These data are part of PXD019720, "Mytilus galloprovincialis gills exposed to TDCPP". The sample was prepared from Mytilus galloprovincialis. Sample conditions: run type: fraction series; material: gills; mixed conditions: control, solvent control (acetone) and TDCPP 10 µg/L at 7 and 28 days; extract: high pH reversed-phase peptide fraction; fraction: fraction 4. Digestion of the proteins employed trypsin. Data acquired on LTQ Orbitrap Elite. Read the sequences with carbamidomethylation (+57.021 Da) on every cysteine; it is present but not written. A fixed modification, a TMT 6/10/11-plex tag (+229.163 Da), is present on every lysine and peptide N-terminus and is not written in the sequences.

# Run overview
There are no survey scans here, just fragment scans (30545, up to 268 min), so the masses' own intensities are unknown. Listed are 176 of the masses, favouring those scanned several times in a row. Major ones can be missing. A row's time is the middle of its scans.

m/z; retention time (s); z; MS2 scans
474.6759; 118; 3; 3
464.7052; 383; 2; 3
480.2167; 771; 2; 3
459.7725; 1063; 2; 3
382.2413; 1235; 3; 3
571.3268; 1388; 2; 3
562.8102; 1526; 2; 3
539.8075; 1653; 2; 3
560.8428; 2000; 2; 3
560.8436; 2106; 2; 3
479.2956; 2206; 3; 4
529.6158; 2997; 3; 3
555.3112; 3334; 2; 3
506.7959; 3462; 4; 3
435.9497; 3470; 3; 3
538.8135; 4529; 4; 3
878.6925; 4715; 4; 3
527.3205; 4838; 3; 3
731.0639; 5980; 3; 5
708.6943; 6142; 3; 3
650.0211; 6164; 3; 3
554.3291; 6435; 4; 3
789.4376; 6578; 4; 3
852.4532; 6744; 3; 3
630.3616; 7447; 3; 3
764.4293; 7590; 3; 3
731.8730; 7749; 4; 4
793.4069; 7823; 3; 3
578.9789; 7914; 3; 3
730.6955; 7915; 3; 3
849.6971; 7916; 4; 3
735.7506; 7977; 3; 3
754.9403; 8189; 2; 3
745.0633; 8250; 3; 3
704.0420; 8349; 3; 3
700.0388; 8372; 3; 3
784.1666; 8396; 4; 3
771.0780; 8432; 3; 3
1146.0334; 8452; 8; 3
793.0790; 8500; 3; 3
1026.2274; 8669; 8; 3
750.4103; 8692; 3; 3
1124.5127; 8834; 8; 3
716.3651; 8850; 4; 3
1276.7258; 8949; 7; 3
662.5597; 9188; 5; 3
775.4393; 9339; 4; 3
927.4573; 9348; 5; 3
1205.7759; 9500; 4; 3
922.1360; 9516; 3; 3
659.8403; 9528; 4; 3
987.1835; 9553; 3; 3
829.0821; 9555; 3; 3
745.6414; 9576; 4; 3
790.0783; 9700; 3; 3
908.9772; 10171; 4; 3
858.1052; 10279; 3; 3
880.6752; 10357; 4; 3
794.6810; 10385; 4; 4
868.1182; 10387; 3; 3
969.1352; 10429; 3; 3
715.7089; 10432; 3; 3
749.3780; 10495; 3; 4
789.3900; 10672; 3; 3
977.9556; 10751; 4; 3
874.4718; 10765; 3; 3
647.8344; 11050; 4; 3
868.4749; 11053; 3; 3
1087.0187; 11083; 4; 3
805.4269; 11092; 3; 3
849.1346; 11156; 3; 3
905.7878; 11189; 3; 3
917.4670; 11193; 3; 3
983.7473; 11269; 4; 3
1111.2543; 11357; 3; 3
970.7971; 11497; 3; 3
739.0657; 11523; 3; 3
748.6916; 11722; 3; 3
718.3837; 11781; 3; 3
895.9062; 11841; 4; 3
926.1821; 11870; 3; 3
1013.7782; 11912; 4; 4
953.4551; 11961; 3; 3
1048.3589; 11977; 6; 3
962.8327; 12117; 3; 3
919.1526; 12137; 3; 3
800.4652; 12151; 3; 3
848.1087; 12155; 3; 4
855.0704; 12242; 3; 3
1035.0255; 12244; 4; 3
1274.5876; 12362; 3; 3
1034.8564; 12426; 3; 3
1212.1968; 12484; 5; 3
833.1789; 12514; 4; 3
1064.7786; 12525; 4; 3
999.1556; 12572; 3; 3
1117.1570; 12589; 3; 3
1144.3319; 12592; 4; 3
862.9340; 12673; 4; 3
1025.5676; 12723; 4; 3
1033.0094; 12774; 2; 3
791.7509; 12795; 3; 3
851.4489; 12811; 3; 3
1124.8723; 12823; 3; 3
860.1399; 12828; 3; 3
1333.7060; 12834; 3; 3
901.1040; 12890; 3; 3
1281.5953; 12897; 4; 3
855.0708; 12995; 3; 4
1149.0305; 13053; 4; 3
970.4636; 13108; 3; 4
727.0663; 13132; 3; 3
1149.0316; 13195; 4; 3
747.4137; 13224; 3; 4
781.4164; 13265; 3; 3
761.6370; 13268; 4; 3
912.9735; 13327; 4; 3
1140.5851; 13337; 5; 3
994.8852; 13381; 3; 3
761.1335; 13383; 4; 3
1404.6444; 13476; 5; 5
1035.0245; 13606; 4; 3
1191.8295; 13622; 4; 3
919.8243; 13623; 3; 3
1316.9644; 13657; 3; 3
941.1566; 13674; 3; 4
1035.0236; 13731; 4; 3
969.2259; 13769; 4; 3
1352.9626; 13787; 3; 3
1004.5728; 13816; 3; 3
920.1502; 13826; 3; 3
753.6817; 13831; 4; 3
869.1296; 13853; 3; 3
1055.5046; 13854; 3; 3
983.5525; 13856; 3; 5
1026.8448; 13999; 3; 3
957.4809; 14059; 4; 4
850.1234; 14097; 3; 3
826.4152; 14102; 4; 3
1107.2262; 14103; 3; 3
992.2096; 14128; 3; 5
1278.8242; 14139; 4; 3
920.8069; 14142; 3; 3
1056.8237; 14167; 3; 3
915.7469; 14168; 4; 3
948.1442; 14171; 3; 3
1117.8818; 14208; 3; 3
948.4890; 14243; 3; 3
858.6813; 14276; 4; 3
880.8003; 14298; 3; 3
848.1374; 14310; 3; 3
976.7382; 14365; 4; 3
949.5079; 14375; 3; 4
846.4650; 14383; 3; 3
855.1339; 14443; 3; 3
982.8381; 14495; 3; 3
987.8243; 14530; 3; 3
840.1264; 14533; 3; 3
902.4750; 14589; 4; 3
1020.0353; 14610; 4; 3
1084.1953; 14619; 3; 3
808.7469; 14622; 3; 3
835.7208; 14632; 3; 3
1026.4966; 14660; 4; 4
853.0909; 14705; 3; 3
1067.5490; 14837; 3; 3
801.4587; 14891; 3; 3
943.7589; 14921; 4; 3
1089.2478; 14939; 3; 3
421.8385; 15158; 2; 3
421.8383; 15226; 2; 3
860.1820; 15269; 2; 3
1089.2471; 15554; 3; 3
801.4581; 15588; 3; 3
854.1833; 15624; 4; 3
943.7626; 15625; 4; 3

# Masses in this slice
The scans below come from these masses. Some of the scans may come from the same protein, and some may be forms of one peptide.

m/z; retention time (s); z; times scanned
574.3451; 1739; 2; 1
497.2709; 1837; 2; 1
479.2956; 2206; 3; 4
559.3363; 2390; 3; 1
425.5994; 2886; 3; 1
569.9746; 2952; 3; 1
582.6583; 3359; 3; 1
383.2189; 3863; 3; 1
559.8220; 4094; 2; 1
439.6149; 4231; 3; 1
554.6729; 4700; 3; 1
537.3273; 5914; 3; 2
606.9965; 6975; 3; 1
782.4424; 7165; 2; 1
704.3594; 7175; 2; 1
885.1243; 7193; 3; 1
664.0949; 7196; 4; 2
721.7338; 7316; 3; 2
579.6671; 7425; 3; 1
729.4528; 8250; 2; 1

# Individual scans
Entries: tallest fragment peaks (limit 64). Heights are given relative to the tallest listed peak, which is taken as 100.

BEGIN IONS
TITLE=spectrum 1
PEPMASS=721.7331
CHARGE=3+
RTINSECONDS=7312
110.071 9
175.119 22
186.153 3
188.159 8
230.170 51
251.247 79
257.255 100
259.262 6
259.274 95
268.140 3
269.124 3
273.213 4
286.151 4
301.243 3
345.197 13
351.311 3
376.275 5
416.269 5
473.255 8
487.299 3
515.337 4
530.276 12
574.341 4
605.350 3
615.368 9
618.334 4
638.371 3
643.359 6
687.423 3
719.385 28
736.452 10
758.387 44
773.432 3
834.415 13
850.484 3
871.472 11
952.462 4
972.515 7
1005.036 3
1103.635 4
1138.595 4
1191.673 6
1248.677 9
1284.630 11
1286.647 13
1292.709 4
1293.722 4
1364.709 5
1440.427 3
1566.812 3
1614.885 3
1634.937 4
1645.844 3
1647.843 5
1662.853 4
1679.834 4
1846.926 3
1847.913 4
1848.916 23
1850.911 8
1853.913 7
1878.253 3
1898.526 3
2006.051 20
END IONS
Annotation:
- 175.119: y1
- 487.299: y4
- 618.334: y5
- 719.385: y6
- 834.415: y7
- 1191.673: y8
- 1292.709: y9
- 345.197: b1
- 473.255: b2
- 530.276: b3
- 643.359: b4
- 758.387: b5
- 871.472: b6
- 972.515: b7
- 773.432: b10^2+
- 286.151: y2-NH3
- 615.368: a4
- 574.341: int(TKD)
- 687.423: int(DITK)
- 230.170: tag ion
- 1293.722: y9 isotope
Candidate: DQGIDITKDTMALQR
ID confidence: very strong
From: Molecular chaperone DnaK (MGAL_10B029984, A0A8B6FW92)

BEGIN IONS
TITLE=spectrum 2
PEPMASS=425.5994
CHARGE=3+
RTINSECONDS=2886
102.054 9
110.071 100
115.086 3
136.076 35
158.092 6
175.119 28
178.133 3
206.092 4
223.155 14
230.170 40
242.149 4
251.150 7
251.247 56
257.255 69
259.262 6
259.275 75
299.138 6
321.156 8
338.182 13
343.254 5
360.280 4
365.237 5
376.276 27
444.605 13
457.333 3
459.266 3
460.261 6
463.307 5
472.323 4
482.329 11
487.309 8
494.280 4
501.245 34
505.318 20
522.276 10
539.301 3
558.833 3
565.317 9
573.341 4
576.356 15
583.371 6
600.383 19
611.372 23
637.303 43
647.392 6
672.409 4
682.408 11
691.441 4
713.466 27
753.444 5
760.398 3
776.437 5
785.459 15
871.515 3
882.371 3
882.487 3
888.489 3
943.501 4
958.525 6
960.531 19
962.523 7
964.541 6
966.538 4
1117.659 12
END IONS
Annotation:
- 376.276: y1
- 505.318: y2
- 576.356: y3
- 647.392: y4
- 776.437: y5
- 343.254: b1
- 487.309: y2-H2O
- 482.329: b2-NH3
- 611.372: b3-NH3
- 682.408: b4-NH3
- 753.444: b5-NH3
- 882.487: b6-NH3
- 102.054: Imm-E
- 230.170: tag ion
Candidate: LREAAEK
ID confidence: very strong
From: Molecular chaperone DnaK (MGAL_10B029984, A0A8B6FW92)

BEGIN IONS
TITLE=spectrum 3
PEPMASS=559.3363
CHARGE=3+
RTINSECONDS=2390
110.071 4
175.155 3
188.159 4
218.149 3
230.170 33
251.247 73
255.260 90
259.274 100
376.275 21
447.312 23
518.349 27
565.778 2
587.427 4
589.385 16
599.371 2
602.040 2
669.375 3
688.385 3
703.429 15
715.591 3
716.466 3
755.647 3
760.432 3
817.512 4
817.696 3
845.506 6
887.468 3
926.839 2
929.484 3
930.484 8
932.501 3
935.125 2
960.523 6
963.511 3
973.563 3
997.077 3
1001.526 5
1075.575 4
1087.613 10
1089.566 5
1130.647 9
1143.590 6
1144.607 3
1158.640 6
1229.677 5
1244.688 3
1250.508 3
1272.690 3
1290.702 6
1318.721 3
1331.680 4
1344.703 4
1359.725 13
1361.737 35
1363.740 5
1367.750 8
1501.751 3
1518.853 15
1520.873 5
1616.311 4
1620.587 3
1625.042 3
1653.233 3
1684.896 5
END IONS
Annotation:
- 376.275: y1
- 447.312: y2
- 518.349: y3
- 589.385: y4
- 703.429: y5
- 960.523: y7
- 1089.566: y8
- 587.427: b1
- 716.466: b2
- 845.506: b3
- 973.563: b4
- 1087.613: b5
- 1158.640: b6
- 1229.677: b7
- 817.512: a3
- 1130.647: a6
- 230.170: tag ion
Candidate: KEEQNAAAK
ID confidence: very strong
From: Uncharacterized protein (MGAL_10B019148, A0A8B6G795)

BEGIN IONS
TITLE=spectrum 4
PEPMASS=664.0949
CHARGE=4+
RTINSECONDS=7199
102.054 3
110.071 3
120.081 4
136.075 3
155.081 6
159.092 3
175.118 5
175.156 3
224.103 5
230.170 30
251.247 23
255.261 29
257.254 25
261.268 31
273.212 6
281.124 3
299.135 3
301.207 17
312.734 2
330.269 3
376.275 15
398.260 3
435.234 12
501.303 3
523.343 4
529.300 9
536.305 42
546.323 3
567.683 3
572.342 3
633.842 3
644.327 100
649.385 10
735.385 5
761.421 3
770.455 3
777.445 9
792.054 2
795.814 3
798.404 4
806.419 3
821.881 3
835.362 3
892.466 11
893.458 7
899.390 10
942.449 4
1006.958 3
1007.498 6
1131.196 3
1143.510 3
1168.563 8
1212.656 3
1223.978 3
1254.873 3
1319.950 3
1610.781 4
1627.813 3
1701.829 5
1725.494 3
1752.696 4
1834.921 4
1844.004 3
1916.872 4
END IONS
Annotation:
- 376.275: y1
- 536.305: y2
- 649.385: y3
- 777.445: y4
- 892.466: y5
- 1007.498: y6
- 301.207: b1
- 398.260: b2
- 529.300: b3
- 644.327: b4
- 798.404: b6
- 942.449: b8
- 1168.563: y17-NH3^2+
- 273.212: a1
- 501.303: a3
- 155.081: int(PG)
- 299.135: int(PGSG)
- 735.385: int(FKDD)
- 102.054: Imm-E
- 120.081: Imm-F
- 230.170: tag ion
Candidate: APMDPGSGEAFKDDQICK
ID confidence: very strong
From: DJ-1/PfpI domain-containing protein (MGAL_10B009790, A0A8B6DHR2)

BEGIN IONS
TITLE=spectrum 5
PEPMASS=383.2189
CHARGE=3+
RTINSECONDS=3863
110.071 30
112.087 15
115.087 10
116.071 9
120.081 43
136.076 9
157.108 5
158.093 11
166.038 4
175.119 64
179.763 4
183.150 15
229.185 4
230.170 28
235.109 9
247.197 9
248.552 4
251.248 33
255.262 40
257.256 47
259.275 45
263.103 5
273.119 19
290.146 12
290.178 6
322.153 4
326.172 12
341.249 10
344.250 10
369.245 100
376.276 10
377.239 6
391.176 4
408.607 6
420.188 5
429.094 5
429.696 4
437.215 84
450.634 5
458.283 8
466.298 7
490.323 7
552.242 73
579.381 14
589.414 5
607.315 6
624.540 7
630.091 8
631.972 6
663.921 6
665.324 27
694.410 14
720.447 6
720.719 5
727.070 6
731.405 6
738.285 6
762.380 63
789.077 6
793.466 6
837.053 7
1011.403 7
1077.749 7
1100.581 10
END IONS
Annotation:
- 175.119: y1
- 290.146: y2
- 437.215: y3
- 552.242: y4
- 665.324: y5
- 762.380: y6
- 157.108: y1-H2O
- 158.093: y1-NH3
- 273.119: y2-NH3
- 420.188: y3-NH3
- 466.298: b2-NH3
- 579.381: b3-NH3
- 694.410: b4-NH3
- 235.109: int(DF-CO)
- 263.103: int(DF)
- 326.172: int(PLD)
- 112.087: Imm-R-NH3
- 120.081: Imm-F
- 230.170: tag ion
Candidate: RPLDFDR
ID confidence: very strong
From: Myosin VII (MGAL_10B076755, A0A8B6H951)

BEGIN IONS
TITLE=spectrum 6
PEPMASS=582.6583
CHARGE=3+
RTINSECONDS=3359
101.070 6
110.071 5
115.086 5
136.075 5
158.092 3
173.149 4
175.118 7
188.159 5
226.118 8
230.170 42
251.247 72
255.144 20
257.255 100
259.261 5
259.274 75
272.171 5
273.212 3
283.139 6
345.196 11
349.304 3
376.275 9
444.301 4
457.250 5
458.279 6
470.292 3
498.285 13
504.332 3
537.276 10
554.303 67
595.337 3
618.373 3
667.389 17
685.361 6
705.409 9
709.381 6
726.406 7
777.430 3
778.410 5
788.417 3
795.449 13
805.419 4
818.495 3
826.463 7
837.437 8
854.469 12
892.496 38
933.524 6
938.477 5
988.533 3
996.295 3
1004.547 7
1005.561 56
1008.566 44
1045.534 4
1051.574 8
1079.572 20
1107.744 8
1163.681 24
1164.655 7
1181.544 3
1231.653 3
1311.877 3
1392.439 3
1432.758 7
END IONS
Annotation:
- 175.118: y1
- 272.171: y2
- 457.250: y4
- 554.303: y5
- 667.389: y6
- 795.449: y7
- 892.496: y8
- 1231.653: y11
- 726.406: b4
- 854.469: b5
- 1079.572: b7
- 158.092: y1-NH3
- 255.144: y2-NH3
- 537.276: y5-NH3
- 778.410: y7-NH3
- 498.285: b2-NH3
- 595.337: b3-NH3
- 709.381: b4-NH3
- 837.437: b5-NH3
- 777.430: b12-H2O^2+
- 283.139: int(PGQ)
- 101.070: Imm-Q
- 230.170: tag ion
Candidate: REPNQPQIPGQPR
ID confidence: very strong
From: Transcription factor SOX2 (SOX group B) (MGAL_10B094289, A0A8B6GVL8)

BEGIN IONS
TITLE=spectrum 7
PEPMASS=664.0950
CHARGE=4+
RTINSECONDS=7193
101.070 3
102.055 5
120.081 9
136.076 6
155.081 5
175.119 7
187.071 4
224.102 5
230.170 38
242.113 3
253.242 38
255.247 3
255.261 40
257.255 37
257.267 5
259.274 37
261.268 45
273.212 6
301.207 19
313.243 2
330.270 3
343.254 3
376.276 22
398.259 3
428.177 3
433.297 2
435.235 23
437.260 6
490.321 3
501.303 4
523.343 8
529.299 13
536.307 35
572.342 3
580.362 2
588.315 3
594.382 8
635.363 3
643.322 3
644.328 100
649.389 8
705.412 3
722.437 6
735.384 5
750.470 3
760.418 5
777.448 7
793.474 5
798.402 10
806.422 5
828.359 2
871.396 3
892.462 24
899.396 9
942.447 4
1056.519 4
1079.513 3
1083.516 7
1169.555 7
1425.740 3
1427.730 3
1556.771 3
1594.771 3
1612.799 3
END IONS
Same precursor as scan 4 and at about the same time. Shared peaks include that scan's b3, b4, b6, b8, y1, y2, y3 and y4.
Annotation:
- 376.276: y1
- 536.307: y2
- 649.389: y3
- 777.448: y4
- 301.207: b1
- 398.259: b2
- 529.299: b3
- 644.328: b4
- 798.402: b6
- 942.447: b8
- 760.418: y4-NH3
- 273.212: a1
- 501.303: a3
- 224.102: int(PGS-H2O)
- 242.113: int(PGS)
- 428.177: int(PGSGE)
- 588.315: int(KDD)
- 705.412: int(EAFK)
- 735.384: int(FKDD)
- 101.070: Imm-Q
- 102.055: Imm-E
- 120.081: Imm-F
- 230.170: tag ion
Candidate: APMDPGSGEAFKDDQICK
ID confidence: very strong
From: DJ-1/PfpI domain-containing protein (MGAL_10B009790, A0A8B6DHR2)

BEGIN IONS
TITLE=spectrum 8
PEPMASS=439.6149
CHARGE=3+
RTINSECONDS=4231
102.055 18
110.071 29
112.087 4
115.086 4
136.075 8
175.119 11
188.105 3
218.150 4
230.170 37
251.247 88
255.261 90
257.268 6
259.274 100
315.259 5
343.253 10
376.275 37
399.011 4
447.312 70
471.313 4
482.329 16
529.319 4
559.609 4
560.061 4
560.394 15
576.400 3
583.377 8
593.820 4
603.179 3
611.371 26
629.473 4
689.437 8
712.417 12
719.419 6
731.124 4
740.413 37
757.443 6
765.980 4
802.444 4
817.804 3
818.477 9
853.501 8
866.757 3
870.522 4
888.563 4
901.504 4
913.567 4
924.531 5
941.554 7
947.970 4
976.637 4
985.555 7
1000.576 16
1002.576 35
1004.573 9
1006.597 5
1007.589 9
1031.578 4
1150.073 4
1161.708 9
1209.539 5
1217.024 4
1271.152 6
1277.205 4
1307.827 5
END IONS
Annotation:
- 376.275: y1
- 447.312: y2
- 560.394: y3
- 689.437: y4
- 818.477: y5
- 343.253: b1
- 757.443: b4
- 870.522: b5
- 941.554: b6
- 482.329: b2-NH3
- 611.371: b3-NH3
- 740.413: b4-NH3
- 853.501: b5-NH3
- 924.531: b6-NH3
- 315.259: a1
- 913.567: a6
- 102.055: Imm-E
- 112.087: Imm-R-NH3
- 230.170: tag ion
Candidate: LREEIAK
ID confidence: very strong
From: Molecular chaperone DnaK (MGAL_10B029984, A0A8B6FW92)

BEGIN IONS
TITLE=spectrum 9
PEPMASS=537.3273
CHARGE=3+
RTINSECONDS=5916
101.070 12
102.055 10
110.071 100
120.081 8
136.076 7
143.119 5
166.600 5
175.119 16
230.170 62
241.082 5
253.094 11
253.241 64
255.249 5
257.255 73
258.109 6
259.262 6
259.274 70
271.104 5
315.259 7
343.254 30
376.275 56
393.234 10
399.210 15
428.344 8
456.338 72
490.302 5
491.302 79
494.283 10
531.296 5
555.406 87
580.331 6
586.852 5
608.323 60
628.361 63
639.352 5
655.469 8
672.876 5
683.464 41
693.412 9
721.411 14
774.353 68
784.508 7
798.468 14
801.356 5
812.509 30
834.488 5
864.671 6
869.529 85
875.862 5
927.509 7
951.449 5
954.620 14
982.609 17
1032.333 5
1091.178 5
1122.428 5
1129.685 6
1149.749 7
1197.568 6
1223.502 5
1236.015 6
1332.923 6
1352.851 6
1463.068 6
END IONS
Annotation:
- 376.275: y1
- 491.302: y2
- 628.361: y3
- 798.468: y5
- 927.509: y6
- 343.254: b1
- 456.338: b2
- 555.406: b3
- 683.464: b4
- 812.509: b5
- 869.529: b6
- 982.609: b7
- 315.259: a1
- 428.344: a2
- 655.469: a4
- 784.508: a5
- 954.620: a7
- 253.094: int(HD)
- 258.109: int(QE)
- 101.070: Imm-Q
- 102.055: Imm-E
- 110.071: Imm-H
- 230.170: tag ion
Candidate: LLVQEGIHDK
ID confidence: very strong
From: Aldehyde dehydrogenase (NAD+) (MGAL_10B059249, A0A8B6EPI5)
Further peaks fit a co-eluting peptide: YTNILPYDHSR, 3+, precursor 536.62. Ions: y1 175.119, y3 399.210, b2 494.283, b3 608.323, b4 721.411, y6 774.353, b5 834.488

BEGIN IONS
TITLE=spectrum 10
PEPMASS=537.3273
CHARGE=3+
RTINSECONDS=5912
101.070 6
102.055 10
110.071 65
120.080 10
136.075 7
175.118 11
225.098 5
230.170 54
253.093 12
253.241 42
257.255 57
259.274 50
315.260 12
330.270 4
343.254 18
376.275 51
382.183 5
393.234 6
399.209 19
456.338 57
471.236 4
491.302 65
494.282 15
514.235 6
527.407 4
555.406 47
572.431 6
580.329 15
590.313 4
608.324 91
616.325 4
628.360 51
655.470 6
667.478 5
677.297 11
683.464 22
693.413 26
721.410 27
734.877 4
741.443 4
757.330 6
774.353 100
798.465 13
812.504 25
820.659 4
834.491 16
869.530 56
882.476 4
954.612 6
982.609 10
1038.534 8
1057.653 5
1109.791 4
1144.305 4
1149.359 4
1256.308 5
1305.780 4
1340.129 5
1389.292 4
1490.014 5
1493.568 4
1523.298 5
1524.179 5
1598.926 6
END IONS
The same precursor as scan 9 and at about the same time. Shared peaks include scan 9's b4, b5, b6, b7, y1, y2, y3 and y5.
Annotation:
- 376.275: y1
- 491.302: y2
- 628.360: y3
- 741.443: y4
- 798.465: y5
- 343.254: b1
- 456.338: b2
- 555.406: b3
- 683.464: b4
- 812.504: b5
- 869.530: b6
- 982.609: b7
- 1038.534: y7-NH3
- 315.260: a1
- 527.407: a3
- 655.470: a4
- 954.612: a7
- 225.098: int(HD-CO)
- 253.093: int(HD)
- 101.070: Imm-Q
- 102.055: Imm-E
- 110.071: Imm-H
- 230.170: tag ion
Candidate: LLVQEGIHDK
ID confidence: very strong
From: Aldehyde dehydrogenase (NAD+) (MGAL_10B059249, A0A8B6EPI5)
Further peaks fit a co-eluting peptide: YTNILPYDHSR, 3+, precursor 536.62. Ions: y1 175.118, y3 399.209, b2 494.282, y4 514.235, b3 608.324, y5 677.297, b4 721.410, y6 774.353, b5 834.491

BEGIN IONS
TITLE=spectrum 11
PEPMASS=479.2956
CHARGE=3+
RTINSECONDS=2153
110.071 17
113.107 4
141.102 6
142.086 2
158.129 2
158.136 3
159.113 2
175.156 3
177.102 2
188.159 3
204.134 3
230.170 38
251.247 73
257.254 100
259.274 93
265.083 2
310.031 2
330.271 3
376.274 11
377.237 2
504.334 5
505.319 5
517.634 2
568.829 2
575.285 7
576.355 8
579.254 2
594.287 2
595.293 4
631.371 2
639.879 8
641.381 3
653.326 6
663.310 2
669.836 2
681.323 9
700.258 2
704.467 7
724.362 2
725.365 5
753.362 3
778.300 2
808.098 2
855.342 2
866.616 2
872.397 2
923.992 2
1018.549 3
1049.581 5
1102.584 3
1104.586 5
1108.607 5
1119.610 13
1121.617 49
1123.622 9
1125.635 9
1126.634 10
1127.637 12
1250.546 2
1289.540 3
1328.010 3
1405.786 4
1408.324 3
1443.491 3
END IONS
Annotation: no assignments
Candidate: none found

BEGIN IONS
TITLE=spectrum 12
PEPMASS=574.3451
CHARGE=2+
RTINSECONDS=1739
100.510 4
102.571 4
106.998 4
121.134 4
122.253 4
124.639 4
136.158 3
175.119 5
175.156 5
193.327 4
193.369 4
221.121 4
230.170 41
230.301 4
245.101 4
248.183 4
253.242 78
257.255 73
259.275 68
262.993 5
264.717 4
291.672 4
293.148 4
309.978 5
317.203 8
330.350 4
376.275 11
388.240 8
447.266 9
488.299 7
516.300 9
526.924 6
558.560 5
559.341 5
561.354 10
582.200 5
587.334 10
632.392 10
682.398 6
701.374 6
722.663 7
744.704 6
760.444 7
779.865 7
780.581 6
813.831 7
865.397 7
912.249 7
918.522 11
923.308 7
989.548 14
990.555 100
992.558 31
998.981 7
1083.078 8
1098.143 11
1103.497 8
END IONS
Annotation:
- 376.275: y1
- 561.354: y3
- 632.392: y4
- 760.444: y5
- 388.240: b2
- 516.300: b3
- 587.334: b4
- 701.374: b5
- 488.299: a3
- 559.341: a4
- 230.170: tag ion
Candidate: TGQANAK
ID confidence: weak
From: Novel STAND NTPase 3 domain-containing protein (MGAL_10B083171, A0A8B6DPE3), if the peptide is right

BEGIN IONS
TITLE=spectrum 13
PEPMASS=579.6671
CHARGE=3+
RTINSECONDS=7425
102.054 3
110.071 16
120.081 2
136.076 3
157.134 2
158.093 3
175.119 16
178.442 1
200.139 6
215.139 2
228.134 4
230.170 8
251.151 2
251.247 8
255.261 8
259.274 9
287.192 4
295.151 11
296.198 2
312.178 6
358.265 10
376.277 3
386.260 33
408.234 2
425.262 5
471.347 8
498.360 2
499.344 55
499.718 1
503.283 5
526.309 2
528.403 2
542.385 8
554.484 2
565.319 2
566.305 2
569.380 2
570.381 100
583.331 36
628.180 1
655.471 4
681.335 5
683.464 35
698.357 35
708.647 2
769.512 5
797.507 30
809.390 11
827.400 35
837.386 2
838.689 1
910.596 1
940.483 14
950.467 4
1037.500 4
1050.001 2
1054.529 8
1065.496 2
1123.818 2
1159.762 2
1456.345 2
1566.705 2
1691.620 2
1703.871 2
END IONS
Annotation:
- 175.119: y1
- 312.178: y2
- 425.262: y3
- 526.309: y4
- 583.331: y5
- 698.357: y6
- 827.400: y7
- 940.483: y8
- 1054.529: y9
- 287.192: b1
- 386.260: b2
- 499.344: b3
- 570.381: b4
- 683.464: b5
- 797.507: b6
- 910.596: b7
- 158.093: y1-NH3
- 295.151: y2-NH3
- 408.234: y3-NH3
- 565.319: y5-H2O
- 566.305: y5-NH3
- 681.335: y6-NH3
- 809.390: y7-H2O
- 1037.500: y9-NH3
- 358.265: a2
- 471.347: a3
- 542.385: a4
- 655.471: a5
- 769.512: a6
- 200.139: int(LN-CO)
- 215.139: int(TI)
- 228.134: int(LN)
- 251.151: int(IH)
- 102.054: Imm-E
- 110.071: Imm-H
- 230.170: tag ion
Candidate: GVIALNLEDGTIHR
ID confidence: very strong
From: Succinate dehydrogenase (Ubiquinone) flavoprotein subunit (MGAL_10B018239, A0A8B6D2H6)

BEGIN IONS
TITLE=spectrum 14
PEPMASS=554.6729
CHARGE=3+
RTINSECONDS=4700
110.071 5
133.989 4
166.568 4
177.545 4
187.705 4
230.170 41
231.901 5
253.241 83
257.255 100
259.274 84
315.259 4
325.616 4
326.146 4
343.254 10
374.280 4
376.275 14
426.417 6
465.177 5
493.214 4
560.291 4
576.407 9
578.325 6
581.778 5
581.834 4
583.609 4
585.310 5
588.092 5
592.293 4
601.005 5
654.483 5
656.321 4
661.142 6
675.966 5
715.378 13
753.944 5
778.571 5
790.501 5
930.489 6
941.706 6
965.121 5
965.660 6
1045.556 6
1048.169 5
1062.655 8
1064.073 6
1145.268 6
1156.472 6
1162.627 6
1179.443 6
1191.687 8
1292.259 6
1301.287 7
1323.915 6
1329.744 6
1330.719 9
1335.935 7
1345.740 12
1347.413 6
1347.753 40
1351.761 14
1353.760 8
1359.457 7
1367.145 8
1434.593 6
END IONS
Annotation:
- 376.275: y1
- 1062.655: y5
- 1191.687: y6
- 343.254: b1
- 715.378: b4
- 315.259: a1
- 230.170: tag ion
Candidate: LQEDVDKK
ID confidence: strong
From: Uncharacterized protein (MGAL_10B064782, A0A8B6HDP9)

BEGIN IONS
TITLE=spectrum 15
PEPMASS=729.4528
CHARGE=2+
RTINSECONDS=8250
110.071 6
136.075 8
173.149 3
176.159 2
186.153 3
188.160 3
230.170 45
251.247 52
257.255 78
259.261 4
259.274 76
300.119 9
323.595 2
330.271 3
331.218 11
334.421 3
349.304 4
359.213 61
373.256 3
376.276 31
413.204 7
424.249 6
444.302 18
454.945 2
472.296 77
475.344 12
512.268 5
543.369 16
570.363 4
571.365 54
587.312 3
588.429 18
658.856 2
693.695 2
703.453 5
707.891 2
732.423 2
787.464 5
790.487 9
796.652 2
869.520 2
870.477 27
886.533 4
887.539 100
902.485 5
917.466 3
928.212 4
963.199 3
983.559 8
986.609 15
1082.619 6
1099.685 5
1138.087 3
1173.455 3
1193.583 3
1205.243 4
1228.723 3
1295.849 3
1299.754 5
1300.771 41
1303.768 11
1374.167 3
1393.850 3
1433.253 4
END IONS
Annotation:
- 376.276: y1
- 475.344: y2
- 588.429: y3
- 703.453: y4
- 790.487: y5
- 887.539: y6
- 986.609: y7
- 1099.685: y8
- 359.213: b1
- 472.296: b2
- 571.365: b3
- 870.477: b6
- 983.559: b7
- 1082.619: b8
- 331.218: a1
- 444.302: a2
- 543.369: a3
- 300.119: int(PSD)
- 413.204: int(PSDL)
- 512.268: int(PSDLV)
- 230.170: tag ion
Candidate: ELVPSDLVK
ID confidence: very strong
From: Myosin VII (MGAL_10B076755, A0A8B6H951)

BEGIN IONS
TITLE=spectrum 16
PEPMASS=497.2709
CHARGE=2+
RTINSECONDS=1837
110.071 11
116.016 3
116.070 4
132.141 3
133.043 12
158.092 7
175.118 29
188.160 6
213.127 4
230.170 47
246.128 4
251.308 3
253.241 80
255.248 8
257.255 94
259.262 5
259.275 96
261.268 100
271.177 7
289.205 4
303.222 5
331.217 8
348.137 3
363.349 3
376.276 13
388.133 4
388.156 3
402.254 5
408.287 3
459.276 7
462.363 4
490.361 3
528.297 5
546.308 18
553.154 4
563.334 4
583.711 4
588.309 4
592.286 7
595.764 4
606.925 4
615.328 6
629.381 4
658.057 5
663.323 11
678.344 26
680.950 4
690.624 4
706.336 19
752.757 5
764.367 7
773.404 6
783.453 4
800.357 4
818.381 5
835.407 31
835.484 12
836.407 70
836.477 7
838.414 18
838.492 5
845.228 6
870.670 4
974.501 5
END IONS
Annotation:
- 175.118: y1
- 592.286: y5
- 663.323: y6
- 331.217: b1
- 402.254: b2
- 459.276: b3
- 546.308: b4
- 706.336: b5
- 158.092: y1-NH3
- 271.177: y2-NH3
- 528.297: b4-H2O
- 303.222: a1
- 678.344: a5
- 133.043: Imm-C(cam)
- 230.170: tag ion
Candidate: TAGSCIR
ID confidence: strong
From: SEC14-like protein 2 (MGAL_10B039695, A0A8B6CWH3)

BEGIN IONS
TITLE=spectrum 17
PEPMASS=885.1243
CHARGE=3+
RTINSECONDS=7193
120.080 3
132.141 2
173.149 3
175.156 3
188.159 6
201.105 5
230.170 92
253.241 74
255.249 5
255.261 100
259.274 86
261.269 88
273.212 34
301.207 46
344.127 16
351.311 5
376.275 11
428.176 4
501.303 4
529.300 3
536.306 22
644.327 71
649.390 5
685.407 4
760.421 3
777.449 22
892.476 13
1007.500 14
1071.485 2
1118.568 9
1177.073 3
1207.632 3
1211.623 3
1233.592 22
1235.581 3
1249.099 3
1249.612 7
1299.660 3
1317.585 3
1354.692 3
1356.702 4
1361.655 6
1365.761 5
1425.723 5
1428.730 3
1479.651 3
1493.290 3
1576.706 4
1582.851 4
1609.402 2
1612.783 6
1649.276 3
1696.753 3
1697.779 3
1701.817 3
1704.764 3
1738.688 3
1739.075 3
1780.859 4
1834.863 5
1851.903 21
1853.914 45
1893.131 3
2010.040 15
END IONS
The same neutral mass as scan 7, at another charge and at about the same time. The peaks in common include scan 7's b1, b3, b4, y1, y2, y3 and y4.
Annotation:
- 376.275: y1
- 536.306: y2
- 649.390: y3
- 777.449: y4
- 892.476: y5
- 1007.500: y6
- 1582.851: y9
- 2010.040: y14
- 1177.073: y17^2+
- 301.207: b1
- 529.300: b3
- 644.327: b4
- 760.421: y4-NH3
- 273.212: a1
- 501.303: a3
- 344.127: int(PMD)
- 428.176: int(PGSGE)
- 120.080: Imm-F
- 230.170: tag ion
Candidate: APMDPGSGEAFKDDQICK
ID confidence: very strong
From: DJ-1/PfpI domain-containing protein (MGAL_10B009790, A0A8B6DHR2)

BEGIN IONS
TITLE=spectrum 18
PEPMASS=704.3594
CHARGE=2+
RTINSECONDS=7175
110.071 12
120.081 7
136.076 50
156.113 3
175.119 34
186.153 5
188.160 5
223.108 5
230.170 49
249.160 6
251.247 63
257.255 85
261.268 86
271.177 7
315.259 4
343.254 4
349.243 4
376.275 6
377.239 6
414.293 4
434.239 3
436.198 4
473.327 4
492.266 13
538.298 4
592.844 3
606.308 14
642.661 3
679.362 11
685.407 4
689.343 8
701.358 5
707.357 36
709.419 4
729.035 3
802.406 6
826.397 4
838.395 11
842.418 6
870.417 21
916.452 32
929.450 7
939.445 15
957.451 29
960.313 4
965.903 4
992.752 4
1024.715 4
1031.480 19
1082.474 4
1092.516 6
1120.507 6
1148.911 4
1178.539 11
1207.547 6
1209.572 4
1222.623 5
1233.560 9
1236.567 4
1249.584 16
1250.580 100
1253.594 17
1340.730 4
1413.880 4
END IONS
Annotation:
- 175.119: y1
- 538.298: y4
- 701.358: y5
- 802.406: y6
- 916.452: y7
- 1031.480: y8
- 377.239: b1
- 492.266: b2
- 606.308: b3
- 707.357: b4
- 870.417: b5
- 957.451: b6
- 1120.507: b7
- 271.177: y2-NH3
- 434.239: y3-NH3
- 689.343: b4-H2O
- 939.445: b6-H2O
- 349.243: a1
- 679.362: a4
- 929.450: a6
- 1092.516: a7
- 120.081: Imm-F
- 136.076: Imm-Y
- 230.170: tag ion
Candidate: FDNTYSYIR
ID confidence: very strong
From: SEC14-like protein 2 (MGAL_10B039695, A0A8B6CWH3)

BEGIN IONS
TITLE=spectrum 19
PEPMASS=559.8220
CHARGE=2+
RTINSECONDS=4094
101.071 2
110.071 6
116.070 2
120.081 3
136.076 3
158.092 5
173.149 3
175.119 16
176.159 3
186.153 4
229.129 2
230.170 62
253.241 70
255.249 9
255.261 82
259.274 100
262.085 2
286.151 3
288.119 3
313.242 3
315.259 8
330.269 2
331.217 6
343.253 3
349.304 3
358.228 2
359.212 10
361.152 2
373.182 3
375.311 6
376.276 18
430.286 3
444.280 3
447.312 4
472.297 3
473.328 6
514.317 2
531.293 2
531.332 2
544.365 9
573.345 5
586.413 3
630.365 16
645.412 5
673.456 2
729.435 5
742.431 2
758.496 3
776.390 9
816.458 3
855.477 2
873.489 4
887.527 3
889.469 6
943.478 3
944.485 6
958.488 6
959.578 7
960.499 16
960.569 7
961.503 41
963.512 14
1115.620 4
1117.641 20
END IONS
Annotation:
- 175.119: y1
- 776.390: y8
- 343.253: b1
- 430.286: b2
- 630.365: b4
- 729.435: b5
- 816.458: b6
- 873.489: b7
- 158.092: y1-NH3
- 229.129: y2-NH3
- 286.151: y3-NH3
- 373.182: y4-NH3
- 855.477: b7-H2O
- 315.259: a1
- 531.332: a3
- 230.170: tag ion
Candidate: LSEAVSGAR
ID confidence: strong
From: Uncharacterized protein (MGAL_10B019148, A0A8B6G795)

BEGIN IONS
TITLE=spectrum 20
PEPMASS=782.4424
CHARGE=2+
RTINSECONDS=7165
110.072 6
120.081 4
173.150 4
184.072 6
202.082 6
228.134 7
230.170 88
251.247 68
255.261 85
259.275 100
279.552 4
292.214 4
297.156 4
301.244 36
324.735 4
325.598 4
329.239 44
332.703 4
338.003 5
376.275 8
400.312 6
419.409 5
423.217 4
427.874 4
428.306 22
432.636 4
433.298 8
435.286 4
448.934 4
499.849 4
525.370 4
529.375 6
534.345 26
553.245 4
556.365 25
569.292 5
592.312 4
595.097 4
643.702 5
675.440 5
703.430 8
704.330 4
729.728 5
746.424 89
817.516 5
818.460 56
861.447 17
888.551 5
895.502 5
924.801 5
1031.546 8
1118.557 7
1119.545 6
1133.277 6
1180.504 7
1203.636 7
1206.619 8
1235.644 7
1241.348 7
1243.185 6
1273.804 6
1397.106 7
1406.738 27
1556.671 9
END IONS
Annotation:
- 376.275: y1
- 433.298: y2
- 534.345: y3
- 746.424: y5
- 861.447: y6
- 1235.644: y9
- 329.239: b1
- 428.306: b2
- 556.365: b3
- 703.430: b4
- 818.460: b5
- 1118.557: y8-H2O
- 1119.545: y8-NH3
- 301.244: a1
- 400.312: a2
- 675.440: a4
- 120.081: Imm-F
- 230.170: tag ion
Candidate: VVQFDPDTGK
ID confidence: very strong
From: Regucalcin (MGAL_10B087302, A0A8B6HEL4)

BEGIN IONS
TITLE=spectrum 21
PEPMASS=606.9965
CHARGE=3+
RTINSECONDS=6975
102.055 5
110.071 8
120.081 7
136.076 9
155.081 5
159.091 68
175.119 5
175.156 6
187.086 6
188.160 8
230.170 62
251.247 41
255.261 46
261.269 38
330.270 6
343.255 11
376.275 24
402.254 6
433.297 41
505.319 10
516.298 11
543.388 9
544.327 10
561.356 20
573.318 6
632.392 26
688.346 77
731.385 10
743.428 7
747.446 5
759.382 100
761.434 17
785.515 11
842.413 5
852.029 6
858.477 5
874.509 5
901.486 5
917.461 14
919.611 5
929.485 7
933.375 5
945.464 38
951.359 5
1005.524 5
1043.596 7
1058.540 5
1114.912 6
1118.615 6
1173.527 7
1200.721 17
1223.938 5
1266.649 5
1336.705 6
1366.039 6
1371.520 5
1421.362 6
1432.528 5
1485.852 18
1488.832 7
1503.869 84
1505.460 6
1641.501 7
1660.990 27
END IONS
Annotation:
- 376.275: y1
- 433.297: y2
- 561.356: y3
- 632.392: y4
- 761.434: y5
- 402.254: b2
- 516.298: b3
- 573.318: b4
- 688.346: b5
- 759.382: b6
- 945.464: b7
- 1058.540: b8
- 544.327: y3-NH3
- 743.428: y5-H2O
- 731.385: a6
- 917.461: a7
- 102.055: Imm-E
- 159.091: Imm-W
- 230.170: tag ion
Candidate: ATNGDAWLEAQGK
ID confidence: very strong
From: Molecular chaperone DnaK (MGAL_10B029984, A0A8B6FW92)

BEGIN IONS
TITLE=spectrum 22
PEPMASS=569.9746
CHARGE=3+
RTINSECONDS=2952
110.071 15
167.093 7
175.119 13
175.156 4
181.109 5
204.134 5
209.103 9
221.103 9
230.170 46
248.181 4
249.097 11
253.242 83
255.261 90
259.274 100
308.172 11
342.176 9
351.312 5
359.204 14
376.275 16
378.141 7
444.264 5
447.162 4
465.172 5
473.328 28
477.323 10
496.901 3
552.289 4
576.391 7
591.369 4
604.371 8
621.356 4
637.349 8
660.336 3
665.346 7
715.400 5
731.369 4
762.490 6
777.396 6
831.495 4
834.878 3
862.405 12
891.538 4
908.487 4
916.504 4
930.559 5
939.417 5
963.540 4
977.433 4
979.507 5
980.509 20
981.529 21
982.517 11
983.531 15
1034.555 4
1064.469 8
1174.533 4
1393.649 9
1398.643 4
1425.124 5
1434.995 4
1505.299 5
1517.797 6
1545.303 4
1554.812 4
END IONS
Annotation:
- 175.119: y1
- 359.204: y3
- 660.336: y6
- 731.369: y7
- 862.405: y8
- 977.433: y9
- 1064.469: y10
- 342.176: y3-NH3
- 230.170: tag ion
Candidate: GKSDMATAEPSR
ID confidence: strong
From: Uncharacterized protein (MGAL_10B019148, A0A8B6G795)

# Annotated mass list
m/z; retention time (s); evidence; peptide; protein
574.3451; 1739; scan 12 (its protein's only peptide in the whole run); TGQANAK (uncertain); Novel STAND NTPase 3 domain-containing protein (A0A8B6DPE3), if the peptide is right (rests on one peptide)
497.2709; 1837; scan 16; TAGSCIR; SEC14-like protein 2 (A0A8B6CWH3)
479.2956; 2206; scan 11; unassigned; -
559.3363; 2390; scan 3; KEEQNAAAK; Uncharacterized protein (A0A8B6G795)
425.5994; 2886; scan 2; LREAAEK; Molecular chaperone DnaK (A0A8B6FW92)
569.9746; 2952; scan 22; GKSDMATAEPSR; Uncharacterized protein (A0A8B6G795)
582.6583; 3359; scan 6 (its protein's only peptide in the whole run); REPNQPQIPGQPR; Transcription factor SOX2 (SOX group B) (A0A8B6GVL8) (rests on one peptide)
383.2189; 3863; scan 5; RPLDFDR; Myosin VII (A0A8B6H951)
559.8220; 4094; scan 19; LSEAVSGAR; Uncharacterized protein (A0A8B6G795)
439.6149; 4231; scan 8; LREEIAK; Molecular chaperone DnaK (A0A8B6FW92)
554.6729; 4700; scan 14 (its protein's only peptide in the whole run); LQEDVDKK; Uncharacterized protein (A0A8B6HDP9) (rests on one peptide)
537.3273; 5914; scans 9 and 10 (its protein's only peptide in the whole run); LLVQEGIHDK; Aldehyde dehydrogenase (NAD+) (A0A8B6EPI5) (rests on one peptide)
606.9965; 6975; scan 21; ATNGDAWLEAQGK; Molecular chaperone DnaK (A0A8B6FW92)
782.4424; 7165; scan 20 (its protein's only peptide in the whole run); VVQFDPDTGK; Regucalcin (A0A8B6HEL4) (rests on one peptide)
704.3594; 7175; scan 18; FDNTYSYIR; SEC14-like protein 2 (A0A8B6CWH3)
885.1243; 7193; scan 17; APMDPGSGEAFKDDQICK; DJ-1/PfpI domain-containing protein (A0A8B6DHR2)
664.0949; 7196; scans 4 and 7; APMDPGSGEAFKDDQICK; DJ-1/PfpI domain-containing protein (A0A8B6DHR2)
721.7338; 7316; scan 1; DQGIDITKDTMALQR; Molecular chaperone DnaK (A0A8B6FW92)
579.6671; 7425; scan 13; GVIALNLEDGTIHR; Succinate dehydrogenase (Ubiquinone) flavoprotein subunit (A0A8B6D2H6)
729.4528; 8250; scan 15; ELVPSDLVK; Myosin VII (A0A8B6H951)

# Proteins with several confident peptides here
- Scans 1, 2, 8 and 21: 4 peptides of Molecular chaperone DnaK (MGAL_10B029984, A0A8B6FW92). These scans cover residues 145-157, 291-312 and 609-615 of its 695 residues.
- Scans 3, 19 and 22: 3 peptides of Uncharacterized protein (MGAL_10B019148, A0A8B6G795). These scans cover residues 4-15 and 171-188 of its 332 residues.
- Scans 5 and 15: 2 peptides of Myosin VII (MGAL_10B076755, A0A8B6H951). These scans cover residues 648-654 and 2031-2039 of its 2182 residues.
- Scans 16 and 18: 2 peptides of SEC14-like protein 2 (MGAL_10B039695, A0A8B6CWH3). These scans cover residues 354-360 and 420-428 of its 488 residues.